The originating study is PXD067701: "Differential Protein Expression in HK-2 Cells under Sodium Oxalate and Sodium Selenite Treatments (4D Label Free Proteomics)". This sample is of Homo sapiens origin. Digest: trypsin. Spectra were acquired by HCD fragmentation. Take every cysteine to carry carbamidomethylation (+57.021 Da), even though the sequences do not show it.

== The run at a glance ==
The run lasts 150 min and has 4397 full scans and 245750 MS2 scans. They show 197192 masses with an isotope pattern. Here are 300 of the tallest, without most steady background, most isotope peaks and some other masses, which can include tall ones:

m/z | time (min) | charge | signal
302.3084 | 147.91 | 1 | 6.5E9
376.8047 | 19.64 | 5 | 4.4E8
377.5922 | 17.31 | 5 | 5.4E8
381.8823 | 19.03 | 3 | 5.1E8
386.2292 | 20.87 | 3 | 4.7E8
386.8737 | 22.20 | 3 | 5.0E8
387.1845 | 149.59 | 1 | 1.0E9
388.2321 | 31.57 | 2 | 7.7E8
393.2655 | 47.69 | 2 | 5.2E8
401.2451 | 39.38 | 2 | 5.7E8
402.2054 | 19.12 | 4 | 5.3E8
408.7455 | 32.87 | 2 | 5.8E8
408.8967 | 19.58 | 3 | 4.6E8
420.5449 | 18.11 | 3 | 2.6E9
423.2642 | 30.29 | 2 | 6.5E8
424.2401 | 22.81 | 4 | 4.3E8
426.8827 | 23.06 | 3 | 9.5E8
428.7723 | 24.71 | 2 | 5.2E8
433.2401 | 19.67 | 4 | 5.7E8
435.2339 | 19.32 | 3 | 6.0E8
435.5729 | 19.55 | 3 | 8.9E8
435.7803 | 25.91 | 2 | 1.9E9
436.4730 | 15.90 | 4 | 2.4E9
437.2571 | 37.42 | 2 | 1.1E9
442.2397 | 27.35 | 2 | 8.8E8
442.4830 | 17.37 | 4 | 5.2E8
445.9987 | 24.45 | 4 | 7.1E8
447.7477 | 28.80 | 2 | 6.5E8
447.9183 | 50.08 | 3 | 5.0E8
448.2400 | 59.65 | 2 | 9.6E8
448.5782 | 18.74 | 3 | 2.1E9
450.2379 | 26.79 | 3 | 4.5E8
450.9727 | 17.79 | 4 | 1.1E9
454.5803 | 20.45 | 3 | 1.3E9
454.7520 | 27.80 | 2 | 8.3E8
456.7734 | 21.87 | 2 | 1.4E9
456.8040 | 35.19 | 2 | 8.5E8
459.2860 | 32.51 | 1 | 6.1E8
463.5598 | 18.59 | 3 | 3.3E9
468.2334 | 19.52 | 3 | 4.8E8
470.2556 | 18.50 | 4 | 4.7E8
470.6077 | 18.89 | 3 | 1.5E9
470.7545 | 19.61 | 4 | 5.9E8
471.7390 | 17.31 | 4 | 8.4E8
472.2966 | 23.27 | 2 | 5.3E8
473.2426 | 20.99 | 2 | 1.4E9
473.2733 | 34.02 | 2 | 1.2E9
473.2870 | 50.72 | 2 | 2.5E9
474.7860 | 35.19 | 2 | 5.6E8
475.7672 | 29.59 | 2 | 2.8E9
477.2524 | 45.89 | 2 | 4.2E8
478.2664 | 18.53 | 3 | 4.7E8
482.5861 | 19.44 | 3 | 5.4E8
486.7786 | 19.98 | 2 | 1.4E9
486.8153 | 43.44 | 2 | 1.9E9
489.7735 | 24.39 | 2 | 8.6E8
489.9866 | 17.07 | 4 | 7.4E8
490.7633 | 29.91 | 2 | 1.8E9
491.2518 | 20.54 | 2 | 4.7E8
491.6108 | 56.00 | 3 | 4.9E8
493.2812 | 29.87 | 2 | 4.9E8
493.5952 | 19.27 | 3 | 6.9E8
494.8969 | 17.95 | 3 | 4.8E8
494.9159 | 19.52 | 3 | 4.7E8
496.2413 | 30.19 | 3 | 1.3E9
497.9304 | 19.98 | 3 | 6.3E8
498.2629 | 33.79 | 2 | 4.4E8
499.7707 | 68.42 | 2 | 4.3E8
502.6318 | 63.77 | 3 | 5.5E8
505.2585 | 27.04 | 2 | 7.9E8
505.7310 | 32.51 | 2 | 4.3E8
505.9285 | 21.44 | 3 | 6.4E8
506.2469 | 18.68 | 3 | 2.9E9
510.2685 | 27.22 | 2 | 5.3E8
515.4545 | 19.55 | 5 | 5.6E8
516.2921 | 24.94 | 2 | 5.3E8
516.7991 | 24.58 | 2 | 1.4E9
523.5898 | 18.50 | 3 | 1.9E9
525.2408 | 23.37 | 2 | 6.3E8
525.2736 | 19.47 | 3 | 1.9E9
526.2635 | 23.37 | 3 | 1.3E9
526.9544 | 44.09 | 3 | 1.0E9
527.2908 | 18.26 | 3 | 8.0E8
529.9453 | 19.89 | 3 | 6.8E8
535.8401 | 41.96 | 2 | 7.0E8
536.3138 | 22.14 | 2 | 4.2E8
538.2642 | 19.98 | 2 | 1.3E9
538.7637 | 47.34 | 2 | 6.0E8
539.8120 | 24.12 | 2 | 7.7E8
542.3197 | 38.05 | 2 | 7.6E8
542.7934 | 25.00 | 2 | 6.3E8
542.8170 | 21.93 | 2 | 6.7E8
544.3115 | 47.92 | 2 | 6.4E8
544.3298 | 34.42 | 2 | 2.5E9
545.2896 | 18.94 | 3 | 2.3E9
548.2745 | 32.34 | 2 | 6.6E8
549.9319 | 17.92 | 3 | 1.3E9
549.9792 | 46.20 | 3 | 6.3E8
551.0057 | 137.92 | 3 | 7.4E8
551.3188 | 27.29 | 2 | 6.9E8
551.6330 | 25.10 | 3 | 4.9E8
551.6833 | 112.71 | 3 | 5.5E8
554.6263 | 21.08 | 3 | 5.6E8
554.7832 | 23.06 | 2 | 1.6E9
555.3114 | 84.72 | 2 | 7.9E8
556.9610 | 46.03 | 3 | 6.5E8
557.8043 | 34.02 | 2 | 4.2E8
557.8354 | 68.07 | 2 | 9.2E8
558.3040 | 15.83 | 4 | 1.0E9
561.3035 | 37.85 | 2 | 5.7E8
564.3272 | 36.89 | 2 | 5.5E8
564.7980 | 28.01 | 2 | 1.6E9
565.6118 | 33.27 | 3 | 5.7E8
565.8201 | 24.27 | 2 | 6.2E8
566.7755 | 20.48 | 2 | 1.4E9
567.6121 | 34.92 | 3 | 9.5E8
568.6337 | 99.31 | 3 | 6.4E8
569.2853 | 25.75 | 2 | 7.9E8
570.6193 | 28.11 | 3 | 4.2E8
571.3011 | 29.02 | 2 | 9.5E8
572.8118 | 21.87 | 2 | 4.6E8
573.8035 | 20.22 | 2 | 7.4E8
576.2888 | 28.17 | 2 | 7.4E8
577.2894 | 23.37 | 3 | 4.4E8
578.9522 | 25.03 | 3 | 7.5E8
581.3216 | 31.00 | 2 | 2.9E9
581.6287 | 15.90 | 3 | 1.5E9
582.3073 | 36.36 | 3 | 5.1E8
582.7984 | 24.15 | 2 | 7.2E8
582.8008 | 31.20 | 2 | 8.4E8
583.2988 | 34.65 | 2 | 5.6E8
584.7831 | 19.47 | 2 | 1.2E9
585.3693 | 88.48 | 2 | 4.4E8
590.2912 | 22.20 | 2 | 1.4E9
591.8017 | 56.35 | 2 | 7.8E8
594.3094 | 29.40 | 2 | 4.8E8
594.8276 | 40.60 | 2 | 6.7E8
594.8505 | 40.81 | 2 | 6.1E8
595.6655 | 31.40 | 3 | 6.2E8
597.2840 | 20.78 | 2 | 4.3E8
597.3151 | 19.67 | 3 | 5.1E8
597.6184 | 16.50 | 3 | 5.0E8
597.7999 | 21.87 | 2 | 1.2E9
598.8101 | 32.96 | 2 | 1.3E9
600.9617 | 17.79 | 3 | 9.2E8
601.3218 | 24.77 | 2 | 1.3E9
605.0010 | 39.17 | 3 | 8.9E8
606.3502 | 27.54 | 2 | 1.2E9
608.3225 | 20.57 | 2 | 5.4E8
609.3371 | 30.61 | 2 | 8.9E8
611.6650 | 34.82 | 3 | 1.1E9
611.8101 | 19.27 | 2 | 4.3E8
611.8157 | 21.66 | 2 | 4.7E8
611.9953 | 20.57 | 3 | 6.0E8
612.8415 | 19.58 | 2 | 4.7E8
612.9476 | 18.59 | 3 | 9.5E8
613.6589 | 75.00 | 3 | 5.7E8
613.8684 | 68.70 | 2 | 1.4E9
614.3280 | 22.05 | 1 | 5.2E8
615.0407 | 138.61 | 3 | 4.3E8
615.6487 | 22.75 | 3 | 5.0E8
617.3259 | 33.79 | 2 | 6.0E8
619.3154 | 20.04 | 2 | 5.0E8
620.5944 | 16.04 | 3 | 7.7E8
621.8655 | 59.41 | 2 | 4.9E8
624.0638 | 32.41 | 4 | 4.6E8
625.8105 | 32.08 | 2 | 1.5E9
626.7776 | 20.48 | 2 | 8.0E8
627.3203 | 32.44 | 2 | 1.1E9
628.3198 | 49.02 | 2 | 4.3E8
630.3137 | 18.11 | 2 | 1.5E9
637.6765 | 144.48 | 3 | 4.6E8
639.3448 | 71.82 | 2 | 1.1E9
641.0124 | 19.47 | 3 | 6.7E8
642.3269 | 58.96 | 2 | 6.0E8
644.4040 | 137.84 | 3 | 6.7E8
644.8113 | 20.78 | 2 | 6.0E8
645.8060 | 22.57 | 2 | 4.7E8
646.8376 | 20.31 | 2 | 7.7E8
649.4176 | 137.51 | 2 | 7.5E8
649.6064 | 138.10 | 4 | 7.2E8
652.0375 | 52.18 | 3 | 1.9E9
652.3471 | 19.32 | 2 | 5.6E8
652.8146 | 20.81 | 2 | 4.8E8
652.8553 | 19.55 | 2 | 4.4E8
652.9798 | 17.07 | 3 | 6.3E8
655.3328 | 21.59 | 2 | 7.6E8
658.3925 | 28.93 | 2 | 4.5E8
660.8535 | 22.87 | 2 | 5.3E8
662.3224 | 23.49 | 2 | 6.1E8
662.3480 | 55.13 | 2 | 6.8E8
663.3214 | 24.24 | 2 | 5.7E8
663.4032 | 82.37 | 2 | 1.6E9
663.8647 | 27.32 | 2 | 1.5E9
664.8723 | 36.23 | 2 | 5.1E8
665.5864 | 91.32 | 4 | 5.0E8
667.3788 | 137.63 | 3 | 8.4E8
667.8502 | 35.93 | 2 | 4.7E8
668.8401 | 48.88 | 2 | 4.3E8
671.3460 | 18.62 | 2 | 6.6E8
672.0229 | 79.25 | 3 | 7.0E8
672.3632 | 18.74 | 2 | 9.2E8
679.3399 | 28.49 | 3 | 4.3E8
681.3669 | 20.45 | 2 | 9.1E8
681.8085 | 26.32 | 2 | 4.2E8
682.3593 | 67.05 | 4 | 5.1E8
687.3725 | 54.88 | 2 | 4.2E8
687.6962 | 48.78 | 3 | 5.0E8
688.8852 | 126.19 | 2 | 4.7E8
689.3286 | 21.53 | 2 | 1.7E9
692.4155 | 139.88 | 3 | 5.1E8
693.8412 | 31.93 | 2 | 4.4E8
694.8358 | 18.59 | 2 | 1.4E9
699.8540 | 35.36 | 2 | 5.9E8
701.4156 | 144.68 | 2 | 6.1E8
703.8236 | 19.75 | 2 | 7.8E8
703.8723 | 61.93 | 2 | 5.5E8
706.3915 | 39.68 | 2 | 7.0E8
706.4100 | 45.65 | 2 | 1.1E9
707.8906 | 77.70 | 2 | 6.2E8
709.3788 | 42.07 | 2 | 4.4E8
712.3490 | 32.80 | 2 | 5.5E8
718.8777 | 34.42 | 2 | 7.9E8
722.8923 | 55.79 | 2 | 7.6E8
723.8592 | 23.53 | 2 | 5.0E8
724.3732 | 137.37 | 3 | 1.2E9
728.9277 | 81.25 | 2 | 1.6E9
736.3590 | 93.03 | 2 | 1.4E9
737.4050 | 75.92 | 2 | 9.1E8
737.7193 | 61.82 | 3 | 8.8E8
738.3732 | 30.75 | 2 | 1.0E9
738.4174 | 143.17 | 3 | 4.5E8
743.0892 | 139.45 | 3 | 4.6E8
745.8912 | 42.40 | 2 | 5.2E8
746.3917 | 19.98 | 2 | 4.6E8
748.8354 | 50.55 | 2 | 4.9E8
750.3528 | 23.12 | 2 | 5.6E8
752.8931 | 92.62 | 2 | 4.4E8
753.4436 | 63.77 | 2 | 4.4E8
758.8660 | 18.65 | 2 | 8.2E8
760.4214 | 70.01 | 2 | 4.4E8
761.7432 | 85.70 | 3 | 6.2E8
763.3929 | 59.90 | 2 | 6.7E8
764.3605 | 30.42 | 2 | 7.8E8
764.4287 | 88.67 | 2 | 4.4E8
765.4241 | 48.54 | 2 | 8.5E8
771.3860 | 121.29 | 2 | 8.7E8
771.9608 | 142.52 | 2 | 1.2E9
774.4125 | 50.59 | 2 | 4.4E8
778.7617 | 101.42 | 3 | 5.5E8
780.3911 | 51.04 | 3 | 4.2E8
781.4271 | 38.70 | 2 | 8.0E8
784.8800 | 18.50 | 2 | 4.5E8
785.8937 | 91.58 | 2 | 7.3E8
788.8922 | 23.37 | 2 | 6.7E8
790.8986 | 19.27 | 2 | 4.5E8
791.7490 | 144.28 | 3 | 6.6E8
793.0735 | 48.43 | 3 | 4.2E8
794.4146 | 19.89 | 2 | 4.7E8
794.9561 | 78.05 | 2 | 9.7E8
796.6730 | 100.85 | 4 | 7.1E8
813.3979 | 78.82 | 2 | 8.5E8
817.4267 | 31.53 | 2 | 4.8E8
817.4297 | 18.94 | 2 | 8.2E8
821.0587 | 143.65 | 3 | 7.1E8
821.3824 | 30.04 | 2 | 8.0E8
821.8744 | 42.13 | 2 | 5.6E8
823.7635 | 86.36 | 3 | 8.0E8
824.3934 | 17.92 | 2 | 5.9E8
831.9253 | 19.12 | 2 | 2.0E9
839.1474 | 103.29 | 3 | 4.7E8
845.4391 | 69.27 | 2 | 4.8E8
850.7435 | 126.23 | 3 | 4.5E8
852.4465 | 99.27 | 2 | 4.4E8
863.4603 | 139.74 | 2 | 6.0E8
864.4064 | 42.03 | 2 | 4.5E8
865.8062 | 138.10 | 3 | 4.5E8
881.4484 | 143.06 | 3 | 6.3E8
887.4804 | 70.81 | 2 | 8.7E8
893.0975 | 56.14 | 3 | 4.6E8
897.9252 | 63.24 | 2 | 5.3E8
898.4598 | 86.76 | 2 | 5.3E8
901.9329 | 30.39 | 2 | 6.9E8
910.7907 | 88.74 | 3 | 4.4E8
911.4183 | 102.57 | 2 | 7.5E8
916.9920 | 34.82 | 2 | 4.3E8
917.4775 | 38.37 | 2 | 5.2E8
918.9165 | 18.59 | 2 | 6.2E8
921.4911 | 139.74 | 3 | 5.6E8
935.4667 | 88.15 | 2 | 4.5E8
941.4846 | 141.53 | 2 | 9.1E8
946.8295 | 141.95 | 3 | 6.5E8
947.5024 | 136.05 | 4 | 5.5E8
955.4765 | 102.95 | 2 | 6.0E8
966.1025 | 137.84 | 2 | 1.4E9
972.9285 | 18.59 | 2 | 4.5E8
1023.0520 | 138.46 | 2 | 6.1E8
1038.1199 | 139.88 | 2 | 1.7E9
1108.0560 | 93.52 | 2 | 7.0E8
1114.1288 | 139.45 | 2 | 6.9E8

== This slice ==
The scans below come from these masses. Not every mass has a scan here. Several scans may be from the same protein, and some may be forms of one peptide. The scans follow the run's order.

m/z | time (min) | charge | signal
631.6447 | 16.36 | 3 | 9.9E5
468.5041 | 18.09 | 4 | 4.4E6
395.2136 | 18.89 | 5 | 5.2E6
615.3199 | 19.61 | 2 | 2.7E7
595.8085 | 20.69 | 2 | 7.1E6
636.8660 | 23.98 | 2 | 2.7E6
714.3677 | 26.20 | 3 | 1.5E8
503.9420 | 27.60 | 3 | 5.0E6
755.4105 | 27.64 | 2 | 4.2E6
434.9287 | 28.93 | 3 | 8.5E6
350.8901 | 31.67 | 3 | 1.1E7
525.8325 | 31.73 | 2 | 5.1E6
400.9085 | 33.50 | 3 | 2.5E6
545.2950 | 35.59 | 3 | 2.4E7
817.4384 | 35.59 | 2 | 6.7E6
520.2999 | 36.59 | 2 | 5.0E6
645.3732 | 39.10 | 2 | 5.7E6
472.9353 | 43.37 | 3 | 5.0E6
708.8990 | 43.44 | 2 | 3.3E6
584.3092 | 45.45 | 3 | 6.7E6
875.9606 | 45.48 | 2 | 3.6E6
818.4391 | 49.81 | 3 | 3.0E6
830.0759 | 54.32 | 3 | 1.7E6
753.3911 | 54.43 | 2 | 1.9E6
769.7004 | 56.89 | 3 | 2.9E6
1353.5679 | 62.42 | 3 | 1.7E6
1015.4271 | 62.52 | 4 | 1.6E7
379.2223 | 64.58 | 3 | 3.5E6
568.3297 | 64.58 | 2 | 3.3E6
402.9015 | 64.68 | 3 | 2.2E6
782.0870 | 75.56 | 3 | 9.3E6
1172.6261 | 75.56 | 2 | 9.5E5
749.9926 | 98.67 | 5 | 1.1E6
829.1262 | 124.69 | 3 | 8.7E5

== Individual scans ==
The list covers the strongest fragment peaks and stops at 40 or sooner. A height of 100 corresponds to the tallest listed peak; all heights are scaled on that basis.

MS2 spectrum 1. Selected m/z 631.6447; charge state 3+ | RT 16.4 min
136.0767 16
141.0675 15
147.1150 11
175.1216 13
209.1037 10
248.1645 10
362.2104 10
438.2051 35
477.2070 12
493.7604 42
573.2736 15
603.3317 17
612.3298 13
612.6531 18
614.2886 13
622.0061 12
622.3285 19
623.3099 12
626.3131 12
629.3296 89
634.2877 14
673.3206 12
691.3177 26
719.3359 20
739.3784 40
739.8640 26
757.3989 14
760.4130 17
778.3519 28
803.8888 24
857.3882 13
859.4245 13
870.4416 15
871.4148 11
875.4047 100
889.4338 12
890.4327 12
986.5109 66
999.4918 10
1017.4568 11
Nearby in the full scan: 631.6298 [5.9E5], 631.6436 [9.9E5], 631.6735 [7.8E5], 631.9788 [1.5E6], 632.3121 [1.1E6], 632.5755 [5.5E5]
Fragment ions: y1 +K = 147.1150, y2 +T = 248.1645, y3 +N = 362.2104, y8 = 890.4327, y12^2 = 629.3296, y14^2 +GY = 739.3784, y15^2 +E = 803.8888, y16-17^2 = 859.4245, b2-18 = 141.0675, immonium Y = 136.0767
Peptide candidates:
#1 GTQEGYPGGRPTCAVNTK, highly likely, 90%
Source protein: Protein Shroom3 (SHROOM3, Q8TF72)

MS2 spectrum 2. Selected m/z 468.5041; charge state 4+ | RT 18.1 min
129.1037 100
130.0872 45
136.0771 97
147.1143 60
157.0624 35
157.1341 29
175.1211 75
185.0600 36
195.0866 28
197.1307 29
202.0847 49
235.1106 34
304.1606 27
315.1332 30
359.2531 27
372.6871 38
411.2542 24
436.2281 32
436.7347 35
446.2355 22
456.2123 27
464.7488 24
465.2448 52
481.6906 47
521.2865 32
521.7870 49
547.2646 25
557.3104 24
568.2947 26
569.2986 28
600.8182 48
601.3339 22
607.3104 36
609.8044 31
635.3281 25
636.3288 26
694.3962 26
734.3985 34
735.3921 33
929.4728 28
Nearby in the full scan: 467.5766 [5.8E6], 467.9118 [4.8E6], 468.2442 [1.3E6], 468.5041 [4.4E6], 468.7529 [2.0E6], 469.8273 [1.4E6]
Fragment ions: y1 +R = 175.1211, y4 +HQQ = 568.2947, b9^2 = 464.7488, a2 = 157.1341
Peptide candidates:
#1 IAPTGHLHTVEFHQQR, less likely, 30%
Source protein: tRNA (adenine(58)-N(1))-methyltransferase catalytic subunit TRMT61A (TRMT61A, Q96FX7), if the peptide is right

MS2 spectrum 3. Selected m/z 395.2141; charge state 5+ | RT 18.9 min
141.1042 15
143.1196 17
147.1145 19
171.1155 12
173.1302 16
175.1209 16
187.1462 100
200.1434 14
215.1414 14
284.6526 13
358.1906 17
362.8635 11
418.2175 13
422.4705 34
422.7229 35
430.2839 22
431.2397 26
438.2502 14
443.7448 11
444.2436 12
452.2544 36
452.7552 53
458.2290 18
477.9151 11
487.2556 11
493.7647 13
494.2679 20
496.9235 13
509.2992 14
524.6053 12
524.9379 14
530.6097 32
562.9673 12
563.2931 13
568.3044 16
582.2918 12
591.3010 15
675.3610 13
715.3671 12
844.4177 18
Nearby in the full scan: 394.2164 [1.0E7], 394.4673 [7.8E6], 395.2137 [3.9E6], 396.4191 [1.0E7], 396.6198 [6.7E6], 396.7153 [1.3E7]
Fragment ions: y1 +R = 175.1209, y3 +QQ = 431.2397, y4 +H = 568.3044, y4^2 = 284.6526, y5 +F = 715.3671, y5^2 = 358.1906, y6 +E = 844.4177, y9^2 +HTV = 591.3010, y11^3 +HL = 477.9151, y12^3 +G = 496.9235, y13^3 +T = 530.6097, y14^3 +P = 562.9673, b2 +TI = 215.1414, y9-18^2 = 582.2918, a2 = 187.1462, precursor^4 = 493.7647
Peptide candidates:
#1 TIAPTGHLHTVEFHQQR, almost certain, 99%
Source protein: tRNA (adenine(58)-N(1))-methyltransferase catalytic subunit TRMT61A (TRMT61A, Q96FX7)

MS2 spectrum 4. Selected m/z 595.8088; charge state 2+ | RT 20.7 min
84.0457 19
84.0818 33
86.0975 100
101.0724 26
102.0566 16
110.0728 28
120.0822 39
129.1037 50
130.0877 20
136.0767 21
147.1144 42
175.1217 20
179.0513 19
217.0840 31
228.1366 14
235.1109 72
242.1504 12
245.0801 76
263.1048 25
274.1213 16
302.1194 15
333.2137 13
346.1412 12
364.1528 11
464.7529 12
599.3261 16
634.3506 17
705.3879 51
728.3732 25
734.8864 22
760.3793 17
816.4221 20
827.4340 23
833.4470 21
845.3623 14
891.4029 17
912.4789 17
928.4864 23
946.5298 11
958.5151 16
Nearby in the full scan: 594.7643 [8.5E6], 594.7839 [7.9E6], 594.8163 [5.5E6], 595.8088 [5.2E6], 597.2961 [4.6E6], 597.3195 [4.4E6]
Fragment ions: y1 +K = 147.1144, y3 +SV = 333.2137, y6 +SDV = 634.3506, y7 +A = 705.3879, y8 +Q = 833.4470, y9 +L = 946.5298, b2 +DE = 245.0801, y1-18 = 129.1037, y1-17 = 130.0877, y8-17 = 816.4221, a2 = 217.0840, immonium E-18 = 84.0457, immonium K-17 = 84.0818, immonium L/I = 86.0975, immonium Q = 101.0724, immonium E = 102.0566
Peptide candidates:
#1 DELQASDVSVK, almost certain, 99%
Source protein: Nucleoprotein TPR (TPR, P12270)

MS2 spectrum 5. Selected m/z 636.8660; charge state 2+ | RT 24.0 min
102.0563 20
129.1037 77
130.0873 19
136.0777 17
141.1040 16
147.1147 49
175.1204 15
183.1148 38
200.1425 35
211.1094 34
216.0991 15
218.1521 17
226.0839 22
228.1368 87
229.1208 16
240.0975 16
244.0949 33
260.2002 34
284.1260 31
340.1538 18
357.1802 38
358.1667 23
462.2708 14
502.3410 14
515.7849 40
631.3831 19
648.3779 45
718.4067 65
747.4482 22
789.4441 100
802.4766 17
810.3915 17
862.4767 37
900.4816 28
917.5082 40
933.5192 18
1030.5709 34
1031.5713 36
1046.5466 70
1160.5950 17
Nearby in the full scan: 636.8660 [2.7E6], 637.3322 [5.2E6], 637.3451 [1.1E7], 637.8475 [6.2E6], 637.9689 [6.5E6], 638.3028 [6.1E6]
Fragment ions: y1 +K = 147.1147, y2 +A = 218.1521, y7 = 802.4766, b2 +LD = 229.1208, b3 +E = 358.1667, y1-18 = 129.1037, y1-17 = 130.0873, y2-18 = 200.1425, b2-18 = 211.1094, b3-18 = 340.1538, immonium E = 102.0563
Peptide candidates:
#1 LDEIVKEVEAK, highly likely, 85%
Source protein: Nucleoprotein TPR (TPR, P12270)

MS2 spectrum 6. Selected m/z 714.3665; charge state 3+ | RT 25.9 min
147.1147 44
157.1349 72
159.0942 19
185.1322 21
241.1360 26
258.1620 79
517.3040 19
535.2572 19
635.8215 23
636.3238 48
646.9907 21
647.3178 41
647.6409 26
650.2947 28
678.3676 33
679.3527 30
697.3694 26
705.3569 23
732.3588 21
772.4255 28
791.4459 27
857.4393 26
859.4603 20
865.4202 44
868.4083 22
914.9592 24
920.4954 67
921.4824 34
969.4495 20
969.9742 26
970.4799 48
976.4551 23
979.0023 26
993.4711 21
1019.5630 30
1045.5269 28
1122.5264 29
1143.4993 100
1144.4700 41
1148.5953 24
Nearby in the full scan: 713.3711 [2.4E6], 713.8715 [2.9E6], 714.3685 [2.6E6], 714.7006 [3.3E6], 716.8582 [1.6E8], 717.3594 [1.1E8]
Fragment ions: y1 +K = 147.1147, y4 +QME = 535.2572, y5 +D = 650.2947, y7 +SK = 865.4202, y8 +Q = 993.4711, y9 +E = 1122.5264, y12^2 +LEV = 732.3588, y14^2 +HL = 857.4393, y15^2 +D = 914.9592, b2 +AI = 185.1322, b6 = 678.3676, b7 +L = 791.4459, b8 +E = 920.4954, b9 +V = 1019.5630, b10 +E = 1148.5953, y8-17 = 976.4551, y16-18^2 = 969.9742, y16-17^2 = 970.4799, a2 = 157.1349
Peptide candidates:
#1 AIQDHLLEVEQSKDQMEK, almost certain, 99%
Source protein: Nucleoprotein TPR (TPR, P12270)

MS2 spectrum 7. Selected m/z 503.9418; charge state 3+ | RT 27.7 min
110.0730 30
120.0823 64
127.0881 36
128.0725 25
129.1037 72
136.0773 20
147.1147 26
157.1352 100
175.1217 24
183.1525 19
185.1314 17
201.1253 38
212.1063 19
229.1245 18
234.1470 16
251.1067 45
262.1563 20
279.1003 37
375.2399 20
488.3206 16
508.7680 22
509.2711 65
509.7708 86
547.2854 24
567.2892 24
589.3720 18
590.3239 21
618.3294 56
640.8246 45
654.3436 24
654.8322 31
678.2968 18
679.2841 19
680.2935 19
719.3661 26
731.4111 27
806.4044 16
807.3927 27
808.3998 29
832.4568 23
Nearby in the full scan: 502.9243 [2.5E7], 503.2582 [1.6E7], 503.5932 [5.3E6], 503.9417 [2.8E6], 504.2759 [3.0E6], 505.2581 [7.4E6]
Compared with scan 6, this peptide measures about 631.27 Da lighter. Shared peaks include scan 6's b2 and y1. Shifted by that mass: that scan's y7 to 234.1470 (y2 here).
Fragment ions: y1 +K = 147.1147, y2 +S = 234.1470, y5 +VEQ = 590.3239, y6 +E = 719.3661, y7 +L = 832.4568, b2 +AI = 185.1314, y1-18 = 129.1037, y11-18^2 = 654.3436, y11-17^2 = 654.8322, a2 = 157.1352, immonium H = 110.0730
Peptide candidates:
#1 AIQDHLLEVEQSK, almost certain, 99%
Source protein: Nucleoprotein TPR (TPR, P12270)

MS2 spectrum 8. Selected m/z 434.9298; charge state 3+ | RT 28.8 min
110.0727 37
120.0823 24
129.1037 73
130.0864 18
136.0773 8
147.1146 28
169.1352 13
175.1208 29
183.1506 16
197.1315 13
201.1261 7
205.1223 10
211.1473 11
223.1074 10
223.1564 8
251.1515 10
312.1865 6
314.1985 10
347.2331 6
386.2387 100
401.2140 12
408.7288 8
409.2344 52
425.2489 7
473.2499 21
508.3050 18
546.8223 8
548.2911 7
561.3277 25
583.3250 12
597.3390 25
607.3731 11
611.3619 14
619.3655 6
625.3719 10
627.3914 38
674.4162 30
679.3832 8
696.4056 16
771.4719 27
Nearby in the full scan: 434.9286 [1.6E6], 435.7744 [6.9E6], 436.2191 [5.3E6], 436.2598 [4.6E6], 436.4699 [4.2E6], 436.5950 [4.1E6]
Fragment ions: y1 +R = 175.1208, y2 +H = 312.1865, y3 +P = 409.2344, y3^2 = 205.1223, y4 +V = 508.3050, y5 +V = 607.3731, b2 +VP = 197.1315, b6 = 583.3250, b7 +L = 696.4056, a2 = 169.1352, immonium H = 110.0727
Peptide candidates:
#1 VPSTPTLVVPHR, more likely than not, 65%
Source protein: Nucleoprotein TPR (TPR, P12270), if the peptide is right

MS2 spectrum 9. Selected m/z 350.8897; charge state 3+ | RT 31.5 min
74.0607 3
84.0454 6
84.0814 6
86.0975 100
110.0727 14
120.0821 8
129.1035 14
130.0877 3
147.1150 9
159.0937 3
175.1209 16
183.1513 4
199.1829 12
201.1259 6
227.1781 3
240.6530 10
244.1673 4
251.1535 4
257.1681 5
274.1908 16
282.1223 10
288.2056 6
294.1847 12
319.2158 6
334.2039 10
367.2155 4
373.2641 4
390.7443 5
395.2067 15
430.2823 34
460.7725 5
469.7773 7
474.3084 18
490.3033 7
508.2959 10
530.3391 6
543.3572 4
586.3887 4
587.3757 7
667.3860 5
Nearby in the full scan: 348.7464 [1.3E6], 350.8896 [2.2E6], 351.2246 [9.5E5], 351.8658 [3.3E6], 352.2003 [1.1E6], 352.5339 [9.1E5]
Fragment ions: y1 +R = 175.1209, y2 +V = 274.1908, y3 +V = 373.2641, y4 +G = 430.2823, b3 +SGH = 282.1223, b4 +L = 395.2067, b5 +L = 508.2959, y2-17 = 257.1681, a4 = 367.2155, internal LL-28 = 199.1829, internal LL = 227.1781, internal HL = 251.1535, immonium L/I = 86.0975, immonium H = 110.0727
Peptide candidates:
#1 SGHLLLGVVR, almost certain, 99%
Source protein: Double-strand-break repair protein rad21 homolog (RAD21, O60216) (or a close relative)

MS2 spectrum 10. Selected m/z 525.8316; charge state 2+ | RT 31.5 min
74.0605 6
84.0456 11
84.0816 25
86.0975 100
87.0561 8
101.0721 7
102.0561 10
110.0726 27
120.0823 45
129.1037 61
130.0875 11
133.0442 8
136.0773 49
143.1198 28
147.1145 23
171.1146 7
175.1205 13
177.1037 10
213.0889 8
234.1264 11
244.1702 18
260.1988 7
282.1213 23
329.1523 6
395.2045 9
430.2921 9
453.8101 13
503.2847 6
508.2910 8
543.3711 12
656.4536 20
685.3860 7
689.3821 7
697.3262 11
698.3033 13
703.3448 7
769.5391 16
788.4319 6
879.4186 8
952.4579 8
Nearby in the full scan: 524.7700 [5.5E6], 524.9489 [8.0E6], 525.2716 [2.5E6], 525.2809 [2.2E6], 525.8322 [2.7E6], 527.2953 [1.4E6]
The same neutral mass as scan 9, at another charge and at about the same time. Recurring here: that scan's b3, b4, b5 and y1.
Fragment ions: y1 +R = 175.1205, y5 = 543.3711, y6 +L = 656.4536, y7 +L = 769.5391, y8^2 +H = 453.8101, b3 +SGH = 282.1213, b4 +L = 395.2045, b5 +L = 508.2910, immonium L/I = 86.0975, immonium H = 110.0726
Peptide candidates:
#1 SGHLLLGVVR, more likely than not, 75%
Source protein: Double-strand-break repair protein rad21 homolog (RAD21, O60216) (or a close relative), if the peptide is right

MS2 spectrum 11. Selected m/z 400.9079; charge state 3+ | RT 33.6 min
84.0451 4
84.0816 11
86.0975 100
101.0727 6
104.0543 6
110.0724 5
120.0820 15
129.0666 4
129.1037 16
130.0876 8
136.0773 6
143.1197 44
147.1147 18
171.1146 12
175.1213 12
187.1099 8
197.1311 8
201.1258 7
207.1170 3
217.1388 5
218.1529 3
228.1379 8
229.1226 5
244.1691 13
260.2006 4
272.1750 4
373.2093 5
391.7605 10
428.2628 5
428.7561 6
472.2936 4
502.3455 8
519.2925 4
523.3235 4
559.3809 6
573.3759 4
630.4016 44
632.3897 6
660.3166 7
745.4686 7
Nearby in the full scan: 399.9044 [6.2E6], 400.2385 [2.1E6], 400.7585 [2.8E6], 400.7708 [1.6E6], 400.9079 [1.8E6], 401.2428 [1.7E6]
Fragment ions: no assignments
Peptide candidates: none found

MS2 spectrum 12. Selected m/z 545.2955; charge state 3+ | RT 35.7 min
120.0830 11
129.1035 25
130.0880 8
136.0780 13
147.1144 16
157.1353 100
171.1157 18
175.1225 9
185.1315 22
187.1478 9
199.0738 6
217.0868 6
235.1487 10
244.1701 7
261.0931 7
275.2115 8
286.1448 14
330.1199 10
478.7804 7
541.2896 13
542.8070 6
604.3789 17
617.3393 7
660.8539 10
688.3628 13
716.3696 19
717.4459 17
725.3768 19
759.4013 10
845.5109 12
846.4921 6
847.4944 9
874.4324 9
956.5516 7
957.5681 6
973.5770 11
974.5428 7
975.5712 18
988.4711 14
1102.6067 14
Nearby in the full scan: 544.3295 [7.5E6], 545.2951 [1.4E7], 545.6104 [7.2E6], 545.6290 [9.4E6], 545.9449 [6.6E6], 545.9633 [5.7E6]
Fragment ions: y1 +K = 147.1144, y2 +K = 275.2115, y5 +SEL = 604.3789, y6 +L = 717.4459, y7 +Q = 845.5109, y8 +Q = 973.5770, y9 +E = 1102.6067, y10^2 +M = 617.3393, y11^2 +S = 660.8539, y12^2 +E = 725.3768, b2 +AI = 185.1315, y1-18 = 129.1035, y1-17 = 130.0880, y8-17 = 956.5516, y8-17^2 = 478.7804, y9-18^2 = 542.8070, y12-18^2 = 716.3696, a2 = 157.1353, internal ES-18 = 199.0738, internal ES = 217.0868, internal ME = 261.0931
Peptide candidates:
#1 AIESMEQQLSELKK, almost certain, 99%
Source protein: Nucleoprotein TPR (TPR, P12270)
Probably mixed in: LGDVYVNDAFGTAHR (3+), giving b2 = 171.1157, y1 = 175.1225, b3 = 286.1448, y5 = 541.2896, y6 = 688.3628, y7 = 759.4013, y8 = 874.4324, y9 = 988.4711

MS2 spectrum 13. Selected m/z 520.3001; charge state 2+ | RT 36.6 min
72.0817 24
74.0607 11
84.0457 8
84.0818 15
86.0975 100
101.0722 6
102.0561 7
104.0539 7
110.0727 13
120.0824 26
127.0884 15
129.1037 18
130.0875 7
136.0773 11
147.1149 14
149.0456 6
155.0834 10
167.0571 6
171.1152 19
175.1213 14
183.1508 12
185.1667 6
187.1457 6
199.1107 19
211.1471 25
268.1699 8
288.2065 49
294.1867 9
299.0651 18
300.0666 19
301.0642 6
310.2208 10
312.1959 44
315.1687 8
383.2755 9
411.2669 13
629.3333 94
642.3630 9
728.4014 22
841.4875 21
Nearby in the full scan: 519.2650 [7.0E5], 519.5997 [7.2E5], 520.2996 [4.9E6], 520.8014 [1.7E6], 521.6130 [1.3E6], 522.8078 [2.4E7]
Fragment ions: y1 +R = 175.1213, y2 +L = 288.2065, y5 +PED = 629.3333, y5^2 = 315.1687, y6 +V = 728.4014, y7 +L = 841.4875, b2 +TP = 199.1107, b3 +L = 312.1959, b4 +V = 411.2669, b3-18 = 294.1867, a1 = 74.0607, a2 = 171.1152, internal PL-28 = 183.1508, internal PL = 211.1471, immonium V = 72.0817, immonium E-18 = 84.0457, immonium L/I = 86.0975, immonium E = 102.0561
Peptide candidates:
#1 TPLVPEDLR, almost certain, 99%
Source protein: Double-strand-break repair protein rad21 homolog (RAD21, O60216)

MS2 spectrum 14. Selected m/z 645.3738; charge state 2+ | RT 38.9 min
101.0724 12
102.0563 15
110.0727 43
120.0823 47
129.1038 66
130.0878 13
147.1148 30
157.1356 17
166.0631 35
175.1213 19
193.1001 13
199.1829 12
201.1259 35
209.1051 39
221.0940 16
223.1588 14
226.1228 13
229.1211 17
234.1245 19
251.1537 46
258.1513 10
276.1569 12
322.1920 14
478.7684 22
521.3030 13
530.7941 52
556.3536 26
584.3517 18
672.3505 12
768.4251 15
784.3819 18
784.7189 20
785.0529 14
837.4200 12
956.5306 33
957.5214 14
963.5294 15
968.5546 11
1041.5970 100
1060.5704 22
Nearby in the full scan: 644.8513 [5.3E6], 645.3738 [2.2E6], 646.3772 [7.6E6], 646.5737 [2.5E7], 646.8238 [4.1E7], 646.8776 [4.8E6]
Fragment ions: y1 +K = 147.1148, y5 = 556.3536, y9 = 968.5546, b2 +AH = 209.1051, b3 +L = 322.1920, y1-18 = 129.1038, y1-17 = 130.0878, immonium Q = 101.0724, immonium H = 110.0727
Peptide candidates:
#1 AHLSLPDPQALK, more likely than not, 80%
Source protein: Progranulin (GRN, P28799), if the peptide is right

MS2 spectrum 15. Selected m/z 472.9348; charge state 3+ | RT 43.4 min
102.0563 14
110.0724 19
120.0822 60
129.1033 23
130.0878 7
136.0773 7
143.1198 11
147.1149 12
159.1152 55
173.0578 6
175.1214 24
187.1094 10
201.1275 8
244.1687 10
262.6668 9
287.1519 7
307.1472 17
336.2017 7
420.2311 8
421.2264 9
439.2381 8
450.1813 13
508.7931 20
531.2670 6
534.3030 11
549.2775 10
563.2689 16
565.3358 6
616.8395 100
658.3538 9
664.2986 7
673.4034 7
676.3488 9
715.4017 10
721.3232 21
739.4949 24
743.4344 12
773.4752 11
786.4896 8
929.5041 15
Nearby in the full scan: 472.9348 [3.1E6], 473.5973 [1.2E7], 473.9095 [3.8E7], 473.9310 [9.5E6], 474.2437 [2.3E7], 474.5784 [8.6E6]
Fragment ions: y1 +K = 147.1149, y5 = 673.4034, y6 +L = 786.4896, y8^2 +TE = 508.7931, y9^2 +L = 565.3358, y1-18 = 129.1033, y1-17 = 130.0878, a1 = 102.0563
Peptide candidates:
#1 ESALTELEQLRK, highly likely, 90%
Source protein: Nucleoprotein TPR (TPR, P12270)

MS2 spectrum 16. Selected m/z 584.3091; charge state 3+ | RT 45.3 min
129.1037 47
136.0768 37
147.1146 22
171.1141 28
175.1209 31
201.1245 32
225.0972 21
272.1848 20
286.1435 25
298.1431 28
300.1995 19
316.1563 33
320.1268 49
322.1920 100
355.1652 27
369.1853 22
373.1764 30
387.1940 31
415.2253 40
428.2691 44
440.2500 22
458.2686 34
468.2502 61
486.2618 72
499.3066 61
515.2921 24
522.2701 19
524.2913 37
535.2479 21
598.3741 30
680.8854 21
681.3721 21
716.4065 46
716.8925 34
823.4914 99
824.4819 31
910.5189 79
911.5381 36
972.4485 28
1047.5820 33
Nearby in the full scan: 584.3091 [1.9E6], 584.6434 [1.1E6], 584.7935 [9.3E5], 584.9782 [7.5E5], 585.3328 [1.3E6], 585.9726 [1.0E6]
Fragment ions: y1 +R = 175.1209, y4 +GVP = 428.2691, y5 +A = 499.3066, y6 +V = 598.3741, y8 +PQ = 823.4914, y9 +S = 910.5189, y10 +H = 1047.5820, y10^2 = 524.2913, y13^2 +EAI = 680.8854, y14^2 +A = 716.4065, b3 +DGF = 320.1268, y10-18^2 = 515.2921, internal AIH = 322.1920
Peptide candidates:
#1 DGFAEAIHSPQVAGVPR, almost certain, 99%
Source protein: Nucleoprotein TPR (TPR, P12270)

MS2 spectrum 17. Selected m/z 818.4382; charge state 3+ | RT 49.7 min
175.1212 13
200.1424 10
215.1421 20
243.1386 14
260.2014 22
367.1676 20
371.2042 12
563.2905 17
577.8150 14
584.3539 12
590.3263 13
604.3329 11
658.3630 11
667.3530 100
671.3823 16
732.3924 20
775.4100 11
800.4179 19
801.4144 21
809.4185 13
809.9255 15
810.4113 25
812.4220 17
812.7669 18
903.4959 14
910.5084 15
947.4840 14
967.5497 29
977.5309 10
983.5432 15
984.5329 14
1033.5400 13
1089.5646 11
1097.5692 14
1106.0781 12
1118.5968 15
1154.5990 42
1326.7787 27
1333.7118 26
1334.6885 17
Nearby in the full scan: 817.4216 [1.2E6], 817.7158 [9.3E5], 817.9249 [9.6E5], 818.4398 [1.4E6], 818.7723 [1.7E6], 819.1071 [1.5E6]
Fragment ions: y2 +LK = 260.2014, y5 +NTE = 604.3329, y7 +WL = 903.4959, y9 +NT = 1118.5968, y11^2 +SQ = 667.3530, y16^2 = 977.5309, y18^2 +QE = 1106.0781, b2 +LE = 243.1386, b8 = 983.5432, y17-17^2 = 1033.5400, y18-17^2 = 1097.5692, a2 = 215.1421, precursor-18^3 = 812.4220, precursor-17^3 = 812.7669
Peptide candidates:
#1 LEQEKELLHSQNTWLNTELK, highly likely, 90%
Source protein: Nucleoprotein TPR (TPR, P12270)

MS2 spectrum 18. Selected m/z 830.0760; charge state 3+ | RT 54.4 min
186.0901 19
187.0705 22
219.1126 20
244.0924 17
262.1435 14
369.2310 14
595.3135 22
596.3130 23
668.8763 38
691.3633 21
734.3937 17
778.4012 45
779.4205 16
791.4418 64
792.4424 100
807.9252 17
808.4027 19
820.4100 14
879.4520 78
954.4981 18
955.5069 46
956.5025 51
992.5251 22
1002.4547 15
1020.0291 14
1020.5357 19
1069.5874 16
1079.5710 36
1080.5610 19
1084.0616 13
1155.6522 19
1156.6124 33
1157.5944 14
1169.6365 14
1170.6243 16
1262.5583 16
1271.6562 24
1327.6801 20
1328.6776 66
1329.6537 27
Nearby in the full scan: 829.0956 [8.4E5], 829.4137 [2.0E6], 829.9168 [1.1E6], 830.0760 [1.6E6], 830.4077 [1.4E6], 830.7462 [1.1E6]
Fragment ions: y6 = 691.3633, y7 +S = 778.4012, y8 +T = 879.4520, y9 +L = 992.5251, y10 +S = 1079.5710, b2 +GE = 187.0705, b10 = 1002.4547, b12 +PY = 1262.5583
Peptide candidates:
#1 GEADDLKSEGPYFSLTSTEQSVK, highly likely, 90%
Source protein: Nidogen-2 (NID2, Q14112)

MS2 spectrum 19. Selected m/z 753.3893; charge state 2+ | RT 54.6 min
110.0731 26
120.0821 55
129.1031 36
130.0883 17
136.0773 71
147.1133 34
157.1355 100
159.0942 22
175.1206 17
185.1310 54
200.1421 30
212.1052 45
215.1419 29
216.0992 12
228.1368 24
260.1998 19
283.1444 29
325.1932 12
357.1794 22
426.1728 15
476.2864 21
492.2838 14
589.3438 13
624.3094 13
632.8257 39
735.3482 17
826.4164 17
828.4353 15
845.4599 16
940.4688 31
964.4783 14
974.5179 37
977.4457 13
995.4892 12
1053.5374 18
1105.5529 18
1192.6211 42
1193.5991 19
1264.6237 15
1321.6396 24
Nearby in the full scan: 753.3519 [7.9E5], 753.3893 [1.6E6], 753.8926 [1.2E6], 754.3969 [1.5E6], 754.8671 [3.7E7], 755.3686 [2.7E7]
Relative to scan 12, this peptide measures about 128.10 Da lighter. Shared peaks include that scan's b2 and y1. Moved by the same mass: scan 12's y6 to 589.3438 (y5 here), y8 to 845.4599 (y7 here), y9 to 974.5179 (y8 here).
Fragment ions: y1 +K = 147.1133, y2 +L = 260.1998, y5 +LSE = 589.3438, y7 +QQ = 845.4599, y8 +E = 974.5179, y9 +M = 1105.5529, y11 +ES = 1321.6396, b2 +AI = 185.1310, y1-18 = 129.1031, y1-17 = 130.0883, y7-17 = 828.4353, a2 = 157.1355
Peptide candidates:
#1 AIESMEQQLSELK, almost certain, 99%
Source protein: Nucleoprotein TPR (TPR, P12270)

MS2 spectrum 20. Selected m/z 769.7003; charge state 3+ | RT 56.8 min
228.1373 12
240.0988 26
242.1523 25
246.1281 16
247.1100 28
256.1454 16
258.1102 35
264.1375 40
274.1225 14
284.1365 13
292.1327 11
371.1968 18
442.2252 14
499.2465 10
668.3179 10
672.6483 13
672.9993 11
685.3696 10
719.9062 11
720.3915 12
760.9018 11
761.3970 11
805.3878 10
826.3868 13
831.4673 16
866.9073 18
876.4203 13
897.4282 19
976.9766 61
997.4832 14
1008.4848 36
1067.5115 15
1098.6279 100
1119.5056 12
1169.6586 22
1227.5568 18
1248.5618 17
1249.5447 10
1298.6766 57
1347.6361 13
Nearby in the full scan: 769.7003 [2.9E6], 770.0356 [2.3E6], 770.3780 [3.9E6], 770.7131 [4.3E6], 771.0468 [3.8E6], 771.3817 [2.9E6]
Fragment ions: y5 = 668.3179, y6 +H = 805.3878, y7 +A = 876.4203, y9 +NE = 1119.5056, y10 +E = 1248.5618, y11 +V = 1347.6361, y15^2 = 866.9073, y17^2 +PW = 1008.4848, b2 +QY = 292.1327, y4-17^2 = 246.1281, b2-18 = 274.1225, a2 = 264.1375
Peptide candidates:
#1 QYPWGTVQVENEAHCDFVK, highly likely, 90%
Source protein: Septin-6 (SEPTIN6, Q14141)

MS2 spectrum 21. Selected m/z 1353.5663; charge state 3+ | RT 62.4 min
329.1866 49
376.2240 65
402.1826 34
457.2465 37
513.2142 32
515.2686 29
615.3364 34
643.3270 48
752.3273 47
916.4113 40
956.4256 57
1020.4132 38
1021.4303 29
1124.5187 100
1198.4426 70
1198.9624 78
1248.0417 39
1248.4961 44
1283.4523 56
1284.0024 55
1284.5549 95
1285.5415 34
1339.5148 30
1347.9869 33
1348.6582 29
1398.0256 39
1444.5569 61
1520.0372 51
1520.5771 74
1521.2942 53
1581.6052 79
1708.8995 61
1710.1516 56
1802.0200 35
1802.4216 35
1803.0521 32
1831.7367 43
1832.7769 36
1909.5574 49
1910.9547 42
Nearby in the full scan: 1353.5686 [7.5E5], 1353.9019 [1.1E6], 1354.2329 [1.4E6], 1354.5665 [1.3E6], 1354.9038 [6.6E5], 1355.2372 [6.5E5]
Fragment ions: y3 +TQK = 376.2240, y6 +TCD = 752.3273, y8 +GF = 956.4256, y10 +PA = 1124.5187, y11 +C = 1284.5549, y12 +C = 1444.5569, y15^2 +HIH = 916.4113, y19^2 = 1198.4426, b3 +LQS = 329.1866, b5 +GA = 457.2465, b6 +W = 643.3270, b9 +GCC = 1020.4132, a6 = 615.3364, internal SGAW = 402.1826
Peptide candidates:
#1 LQSGAWGCCPFTQAVCCEDHIHCCPAGFTCDTQK, highly likely, 90%
Source protein: Progranulin (GRN, P28799)

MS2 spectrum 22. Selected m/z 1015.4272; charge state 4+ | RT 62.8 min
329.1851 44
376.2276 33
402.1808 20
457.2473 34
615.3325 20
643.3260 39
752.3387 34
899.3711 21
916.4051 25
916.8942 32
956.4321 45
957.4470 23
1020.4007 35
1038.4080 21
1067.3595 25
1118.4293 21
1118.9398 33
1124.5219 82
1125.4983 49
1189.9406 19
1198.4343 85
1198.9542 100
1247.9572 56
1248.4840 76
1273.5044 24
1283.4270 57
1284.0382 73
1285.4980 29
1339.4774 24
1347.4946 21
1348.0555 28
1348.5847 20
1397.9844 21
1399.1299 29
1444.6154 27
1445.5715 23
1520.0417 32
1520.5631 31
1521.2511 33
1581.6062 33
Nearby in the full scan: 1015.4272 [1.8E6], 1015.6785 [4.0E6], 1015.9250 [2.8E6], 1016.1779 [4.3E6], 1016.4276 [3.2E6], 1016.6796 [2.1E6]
The same neutral mass as scan 21, at another charge and at about the same time. Recurring here: that scan's b6, b9, y3, y6, y8, y10, y15^2 and y19^2.
Fragment ions: y3 +TQK = 376.2276, y6 +TCD = 752.3387, y8 +GF = 956.4321, y10 +PA = 1124.5219, y13 +HCC = 1581.6062, y15^2 +HI = 916.4051, y17^2 +ED = 1038.4080, y18^2 +C = 1118.4293, y19^2 +C = 1198.4343, b3 +LQS = 329.1851, b5 +GA = 457.2473, b6 +W = 643.3260, b9 +GCC = 1020.4007, y19-17^2 = 1189.9406, b12-17 = 1348.5847, a6 = 615.3325, internal SGAW = 402.1808, y18^2+i = 1118.9398
Peptide candidates:
#1 LQSGAWGCCPFTQAVCCEDHIHCCPAGFTCDTQK, highly likely, 90%
Source protein: Progranulin (GRN, P28799)

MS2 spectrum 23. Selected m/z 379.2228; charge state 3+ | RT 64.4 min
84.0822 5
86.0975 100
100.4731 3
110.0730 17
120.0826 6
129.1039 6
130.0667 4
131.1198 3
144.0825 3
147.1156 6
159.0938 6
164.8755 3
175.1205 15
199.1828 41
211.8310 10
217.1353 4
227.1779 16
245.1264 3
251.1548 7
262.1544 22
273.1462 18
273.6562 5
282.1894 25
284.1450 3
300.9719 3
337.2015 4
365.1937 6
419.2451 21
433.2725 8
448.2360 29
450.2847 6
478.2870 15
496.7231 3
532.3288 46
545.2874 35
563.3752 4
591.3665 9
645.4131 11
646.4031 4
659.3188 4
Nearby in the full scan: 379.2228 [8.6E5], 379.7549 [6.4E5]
Fragment ions: y1 +R = 175.1205, y2 +S = 262.1544, y3 +W = 448.2360, y4 +P = 545.2874, y4^2 = 273.1462, b4 = 365.1937, b5 +L = 478.2870, b6 +L = 591.3665, y2-17 = 245.1264, a4 = 337.2015, a5 = 450.2847, a6 = 563.3752, internal LL-28 = 199.1828, internal LL = 227.1779, internal LH = 251.1548, immonium L/I = 86.0975, immonium H = 110.0730, immonium W = 159.0938
Peptide candidates:
#1 GGLHLLPWSR, almost certain, 99%
Source protein: Uncharacterized protein KIAA2013 (KIAA2013, Q8IYS2)

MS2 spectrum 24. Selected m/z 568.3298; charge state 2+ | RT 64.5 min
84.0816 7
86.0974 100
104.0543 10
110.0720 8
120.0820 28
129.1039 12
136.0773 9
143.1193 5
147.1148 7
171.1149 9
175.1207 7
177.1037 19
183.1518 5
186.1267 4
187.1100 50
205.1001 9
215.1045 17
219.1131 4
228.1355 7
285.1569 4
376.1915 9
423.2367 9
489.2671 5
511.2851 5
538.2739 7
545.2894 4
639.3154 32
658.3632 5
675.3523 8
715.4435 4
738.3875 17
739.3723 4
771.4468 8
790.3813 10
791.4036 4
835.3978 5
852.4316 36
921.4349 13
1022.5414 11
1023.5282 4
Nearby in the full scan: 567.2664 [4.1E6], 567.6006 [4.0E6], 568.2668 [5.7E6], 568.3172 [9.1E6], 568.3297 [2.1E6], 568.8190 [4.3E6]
Fragment ions: y1 +R = 175.1207, y4 +PWS = 545.2894, y5 +L = 658.3632, y6 +L = 771.4468, b3 +GGL = 228.1355, immonium L/I = 86.0974, immonium H = 110.0720
Peptide candidates:
#1 GGLHLLPWSR, more likely than not, 70%
Source protein: Uncharacterized protein KIAA2013 (KIAA2013, Q8IYS2), if the peptide is right

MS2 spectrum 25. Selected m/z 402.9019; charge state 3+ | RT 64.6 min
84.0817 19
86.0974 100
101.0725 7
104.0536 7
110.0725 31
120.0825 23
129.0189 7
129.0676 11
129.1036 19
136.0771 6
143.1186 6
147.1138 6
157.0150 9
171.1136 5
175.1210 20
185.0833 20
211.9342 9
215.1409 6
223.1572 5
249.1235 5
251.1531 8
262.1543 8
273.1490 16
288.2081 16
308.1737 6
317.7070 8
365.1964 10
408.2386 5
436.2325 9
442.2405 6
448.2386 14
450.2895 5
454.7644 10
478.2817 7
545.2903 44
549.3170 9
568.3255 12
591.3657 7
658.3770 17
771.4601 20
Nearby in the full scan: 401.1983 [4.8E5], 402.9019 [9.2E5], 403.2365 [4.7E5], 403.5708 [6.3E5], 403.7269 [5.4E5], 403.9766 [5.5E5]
Compared with scan 23, this peptide measures about 71.04 Da heavier. Shared peaks include that scan's y1, y2, y3, y4 and y4^2. Shifted by that mass: scan 23's b4 to 436.2325 (b5 here), b5 to 549.3170 (b6 here).
Fragment ions: y1 +R = 175.1210, y2 +S = 262.1543, y3 +W = 448.2386, y4 +P = 545.2903, y4^2 = 273.1490, y5 +L = 658.3770, y6 +L = 771.4601, y7^2 +H = 454.7644, y10^2 +GGL = 568.3255, b2 +AG = 129.0676, b5 +GLH = 436.2325, b6 +L = 549.3170, a2 = 101.0725, a5 = 408.2386, internal GL-28 = 143.1186, internal GL = 171.1136, internal LH-28 = 223.1572, internal LH = 251.1531, internal GLH = 308.1737, internal GGLH = 365.1964, immonium L/I = 86.0974, immonium H = 110.0725
Peptide candidates:
#1 AGGLHLLPWSR, almost certain, 99%
Source protein: Uncharacterized protein KIAA2013 (KIAA2013, Q8IYS2)

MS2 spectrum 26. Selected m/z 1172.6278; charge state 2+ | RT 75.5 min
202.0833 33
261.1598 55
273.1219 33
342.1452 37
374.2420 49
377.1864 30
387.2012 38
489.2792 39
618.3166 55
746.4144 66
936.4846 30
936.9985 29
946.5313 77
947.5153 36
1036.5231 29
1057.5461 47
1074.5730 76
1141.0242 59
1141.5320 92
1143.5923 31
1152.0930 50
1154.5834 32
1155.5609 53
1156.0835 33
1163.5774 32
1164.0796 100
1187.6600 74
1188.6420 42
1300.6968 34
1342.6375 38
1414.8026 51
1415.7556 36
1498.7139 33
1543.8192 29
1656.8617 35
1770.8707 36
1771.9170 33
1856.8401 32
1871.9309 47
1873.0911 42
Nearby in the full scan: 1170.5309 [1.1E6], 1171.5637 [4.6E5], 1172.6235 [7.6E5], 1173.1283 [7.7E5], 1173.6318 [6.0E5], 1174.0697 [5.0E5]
Fragment ions: y2 +NK = 261.1598, y3 +L = 374.2420, y4 +D = 489.2792, y5 +E = 618.3166, y6 +K = 746.4144, y8 +SL = 946.5313, y9 +Q = 1074.5730, y10 +I = 1187.6600, y12 +NL = 1414.8026, y14 +NQ = 1656.8617, y16^2 +TN = 936.4846, b2 +SN = 202.0833, b3 +A = 273.1219, y9-17 = 1057.5461, b4-18 = 342.1452, precursor-17^2 = 1164.0796
Peptide candidates:
#1 SNASLTNNQNLIQSLKEDLNK, almost certain, 99%
Source protein: Nucleoprotein TPR (TPR, P12270)

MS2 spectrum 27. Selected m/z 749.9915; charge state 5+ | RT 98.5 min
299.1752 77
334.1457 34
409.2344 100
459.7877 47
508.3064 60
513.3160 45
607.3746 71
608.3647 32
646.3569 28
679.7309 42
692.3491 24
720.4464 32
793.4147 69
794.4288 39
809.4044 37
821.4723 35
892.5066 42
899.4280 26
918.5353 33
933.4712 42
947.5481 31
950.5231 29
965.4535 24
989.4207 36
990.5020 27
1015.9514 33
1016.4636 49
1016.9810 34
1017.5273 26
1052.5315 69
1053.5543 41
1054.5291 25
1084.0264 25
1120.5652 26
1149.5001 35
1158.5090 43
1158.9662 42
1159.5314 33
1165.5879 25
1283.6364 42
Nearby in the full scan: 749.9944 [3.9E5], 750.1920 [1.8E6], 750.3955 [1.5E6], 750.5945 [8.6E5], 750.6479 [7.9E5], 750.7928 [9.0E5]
Fragment ions: y3 +PHR = 409.2344, y4 +V = 508.3064, y5 +V = 607.3746, y8^2 +PTL = 459.7877, y18^2 = 1017.5273, b3 +GLQ = 299.1752, b5 +LT = 513.3160
Peptide candidates:
#1 GLQLTPGIGGMQQHFFDDEDRTVPSTPTLVVPHR, about even, 60%
Source protein: Nucleoprotein TPR (TPR, P12270), if the peptide is right

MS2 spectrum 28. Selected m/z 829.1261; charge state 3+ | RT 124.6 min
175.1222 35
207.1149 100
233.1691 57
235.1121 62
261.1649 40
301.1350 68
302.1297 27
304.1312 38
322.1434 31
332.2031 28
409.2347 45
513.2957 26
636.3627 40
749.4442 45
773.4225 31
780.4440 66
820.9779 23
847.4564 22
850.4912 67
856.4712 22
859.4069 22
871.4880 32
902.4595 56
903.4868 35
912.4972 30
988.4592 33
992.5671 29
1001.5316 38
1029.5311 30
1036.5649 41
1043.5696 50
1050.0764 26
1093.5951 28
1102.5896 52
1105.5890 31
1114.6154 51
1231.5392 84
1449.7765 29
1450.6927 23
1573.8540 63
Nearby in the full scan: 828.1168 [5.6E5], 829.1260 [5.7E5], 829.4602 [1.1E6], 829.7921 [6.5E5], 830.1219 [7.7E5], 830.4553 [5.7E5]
Fragment ions: y1 +R = 175.1222, y3 +PH = 409.2347, y5 +NL = 636.3627, y6 +L = 749.4442, y7 +T = 850.4912, y8 +W = 1036.5649, y13 = 1573.8540, y15^2 +LH = 912.4972, y17^2 +YV = 1043.5696, b3 +GGW = 301.1350, b13 = 1449.7765, y14-17^2 = 847.4564, y15-18^2 = 903.4868
Peptide candidates:
#1 GGWVYVLHPTPELWTLNLPHR, highly likely, 90%
Source protein: tRNA (adenine(58)-N(1))-methyltransferase catalytic subunit TRMT61A (TRMT61A, Q96FX7)

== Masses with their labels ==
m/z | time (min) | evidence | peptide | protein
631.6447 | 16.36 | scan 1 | GTQEGYPGGRPTCAVNTK | SHROOM3
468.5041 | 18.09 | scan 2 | IAPTGHLHTVEFHQQR (only a guess) | TRMT61A, if the peptide is right
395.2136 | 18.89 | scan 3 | TIAPTGHLHTVEFHQQR | TRMT61A
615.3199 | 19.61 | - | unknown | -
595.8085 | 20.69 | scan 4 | DELQASDVSVK | TPR
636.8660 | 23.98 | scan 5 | LDEIVKEVEAK | TPR
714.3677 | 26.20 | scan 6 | AIQDHLLEVEQSKDQMEK | TPR
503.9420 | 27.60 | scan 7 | AIQDHLLEVEQSK | TPR
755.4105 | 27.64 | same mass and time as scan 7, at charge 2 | AIQDHLLEVEQSK | TPR
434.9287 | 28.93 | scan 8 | VPSTPTLVVPHR (uncertain) | TPR, if the peptide is right
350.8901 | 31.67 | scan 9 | SGHLLLGVVR | RAD21 (or a close relative)
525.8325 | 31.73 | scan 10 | SGHLLLGVVR (uncertain) | RAD21 (or a close relative), if the peptide is right
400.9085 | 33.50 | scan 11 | unknown | -
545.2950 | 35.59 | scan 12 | AIESMEQQLSELKK | TPR
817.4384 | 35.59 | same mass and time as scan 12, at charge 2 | AIESMEQQLSELKK | TPR
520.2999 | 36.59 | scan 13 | TPLVPEDLR | RAD21
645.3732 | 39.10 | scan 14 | AHLSLPDPQALK (uncertain) | GRN, if the peptide is right
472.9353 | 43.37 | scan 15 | ESALTELEQLRK | TPR
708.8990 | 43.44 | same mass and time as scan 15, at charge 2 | ESALTELEQLRK | TPR
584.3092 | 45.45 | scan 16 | DGFAEAIHSPQVAGVPR | TPR
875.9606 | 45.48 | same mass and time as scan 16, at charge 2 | DGFAEAIHSPQVAGVPR | TPR
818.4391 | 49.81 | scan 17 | LEQEKELLHSQNTWLNTELK | TPR
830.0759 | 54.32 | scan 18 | GEADDLKSEGPYFSLTSTEQSVK | NID2
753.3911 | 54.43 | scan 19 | AIESMEQQLSELK | TPR
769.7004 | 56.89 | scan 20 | QYPWGTVQVENEAHCDFVK | SEPTIN6
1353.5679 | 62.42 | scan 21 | LQSGAWGCCPFTQAVCCEDHIHCCPAGFTCDTQK | GRN
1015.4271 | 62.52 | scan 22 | LQSGAWGCCPFTQAVCCEDHIHCCPAGFTCDTQK | GRN
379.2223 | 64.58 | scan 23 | GGLHLLPWSR | KIAA2013
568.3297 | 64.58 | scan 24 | GGLHLLPWSR (uncertain) | KIAA2013, if the peptide is right
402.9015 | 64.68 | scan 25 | AGGLHLLPWSR | KIAA2013
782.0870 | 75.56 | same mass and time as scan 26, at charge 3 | SNASLTNNQNLIQSLKEDLNK | TPR
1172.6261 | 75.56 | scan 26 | SNASLTNNQNLIQSLKEDLNK | TPR
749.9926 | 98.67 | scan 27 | GLQLTPGIGGMQQHFFDDEDRTVPSTPTLVVPHR (uncertain) | TPR, if the peptide is right
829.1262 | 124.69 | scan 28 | GGWVYVLHPTPELWTLNLPHR | TRMT61A

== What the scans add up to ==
- Scans 3 and 28: 2 peptides of tRNA (adenine(58)-N(1))-methyltransferase catalytic subunit TRMT61A (TRMT61A, Q96FX7). These scans cover residues 63-83 and 124-140 of its 289 residues. Scan 2 may belong here too.
- Scans 4, 5, 6, 7, 12, 15, 16, 17, 19 and 26: 10 peptides of Nucleoprotein TPR (TPR, P12270). These scans cover residues 167-177, 183-202, 323-340, 423-433, 584-595, 1025-1038, 1385-1405 and 2147-2163 of its 2363 residues. Scans 8 and 27 may belong here too.
- Scans 9 and 13: 2 peptides of Double-strand-break repair protein rad21 homolog (RAD21, O60216). These scans cover residues 56-65 and 394-402 of its 631 residues. 1 of the peptides could also come from a close relative. Scan 10 may belong here too.
- Scans 23 and 25: 2 peptides of Uncharacterized protein KIAA2013 (KIAA2013, Q8IYS2). These scans cover residues 44-54 of its 634 residues. Scan 24 may belong here too.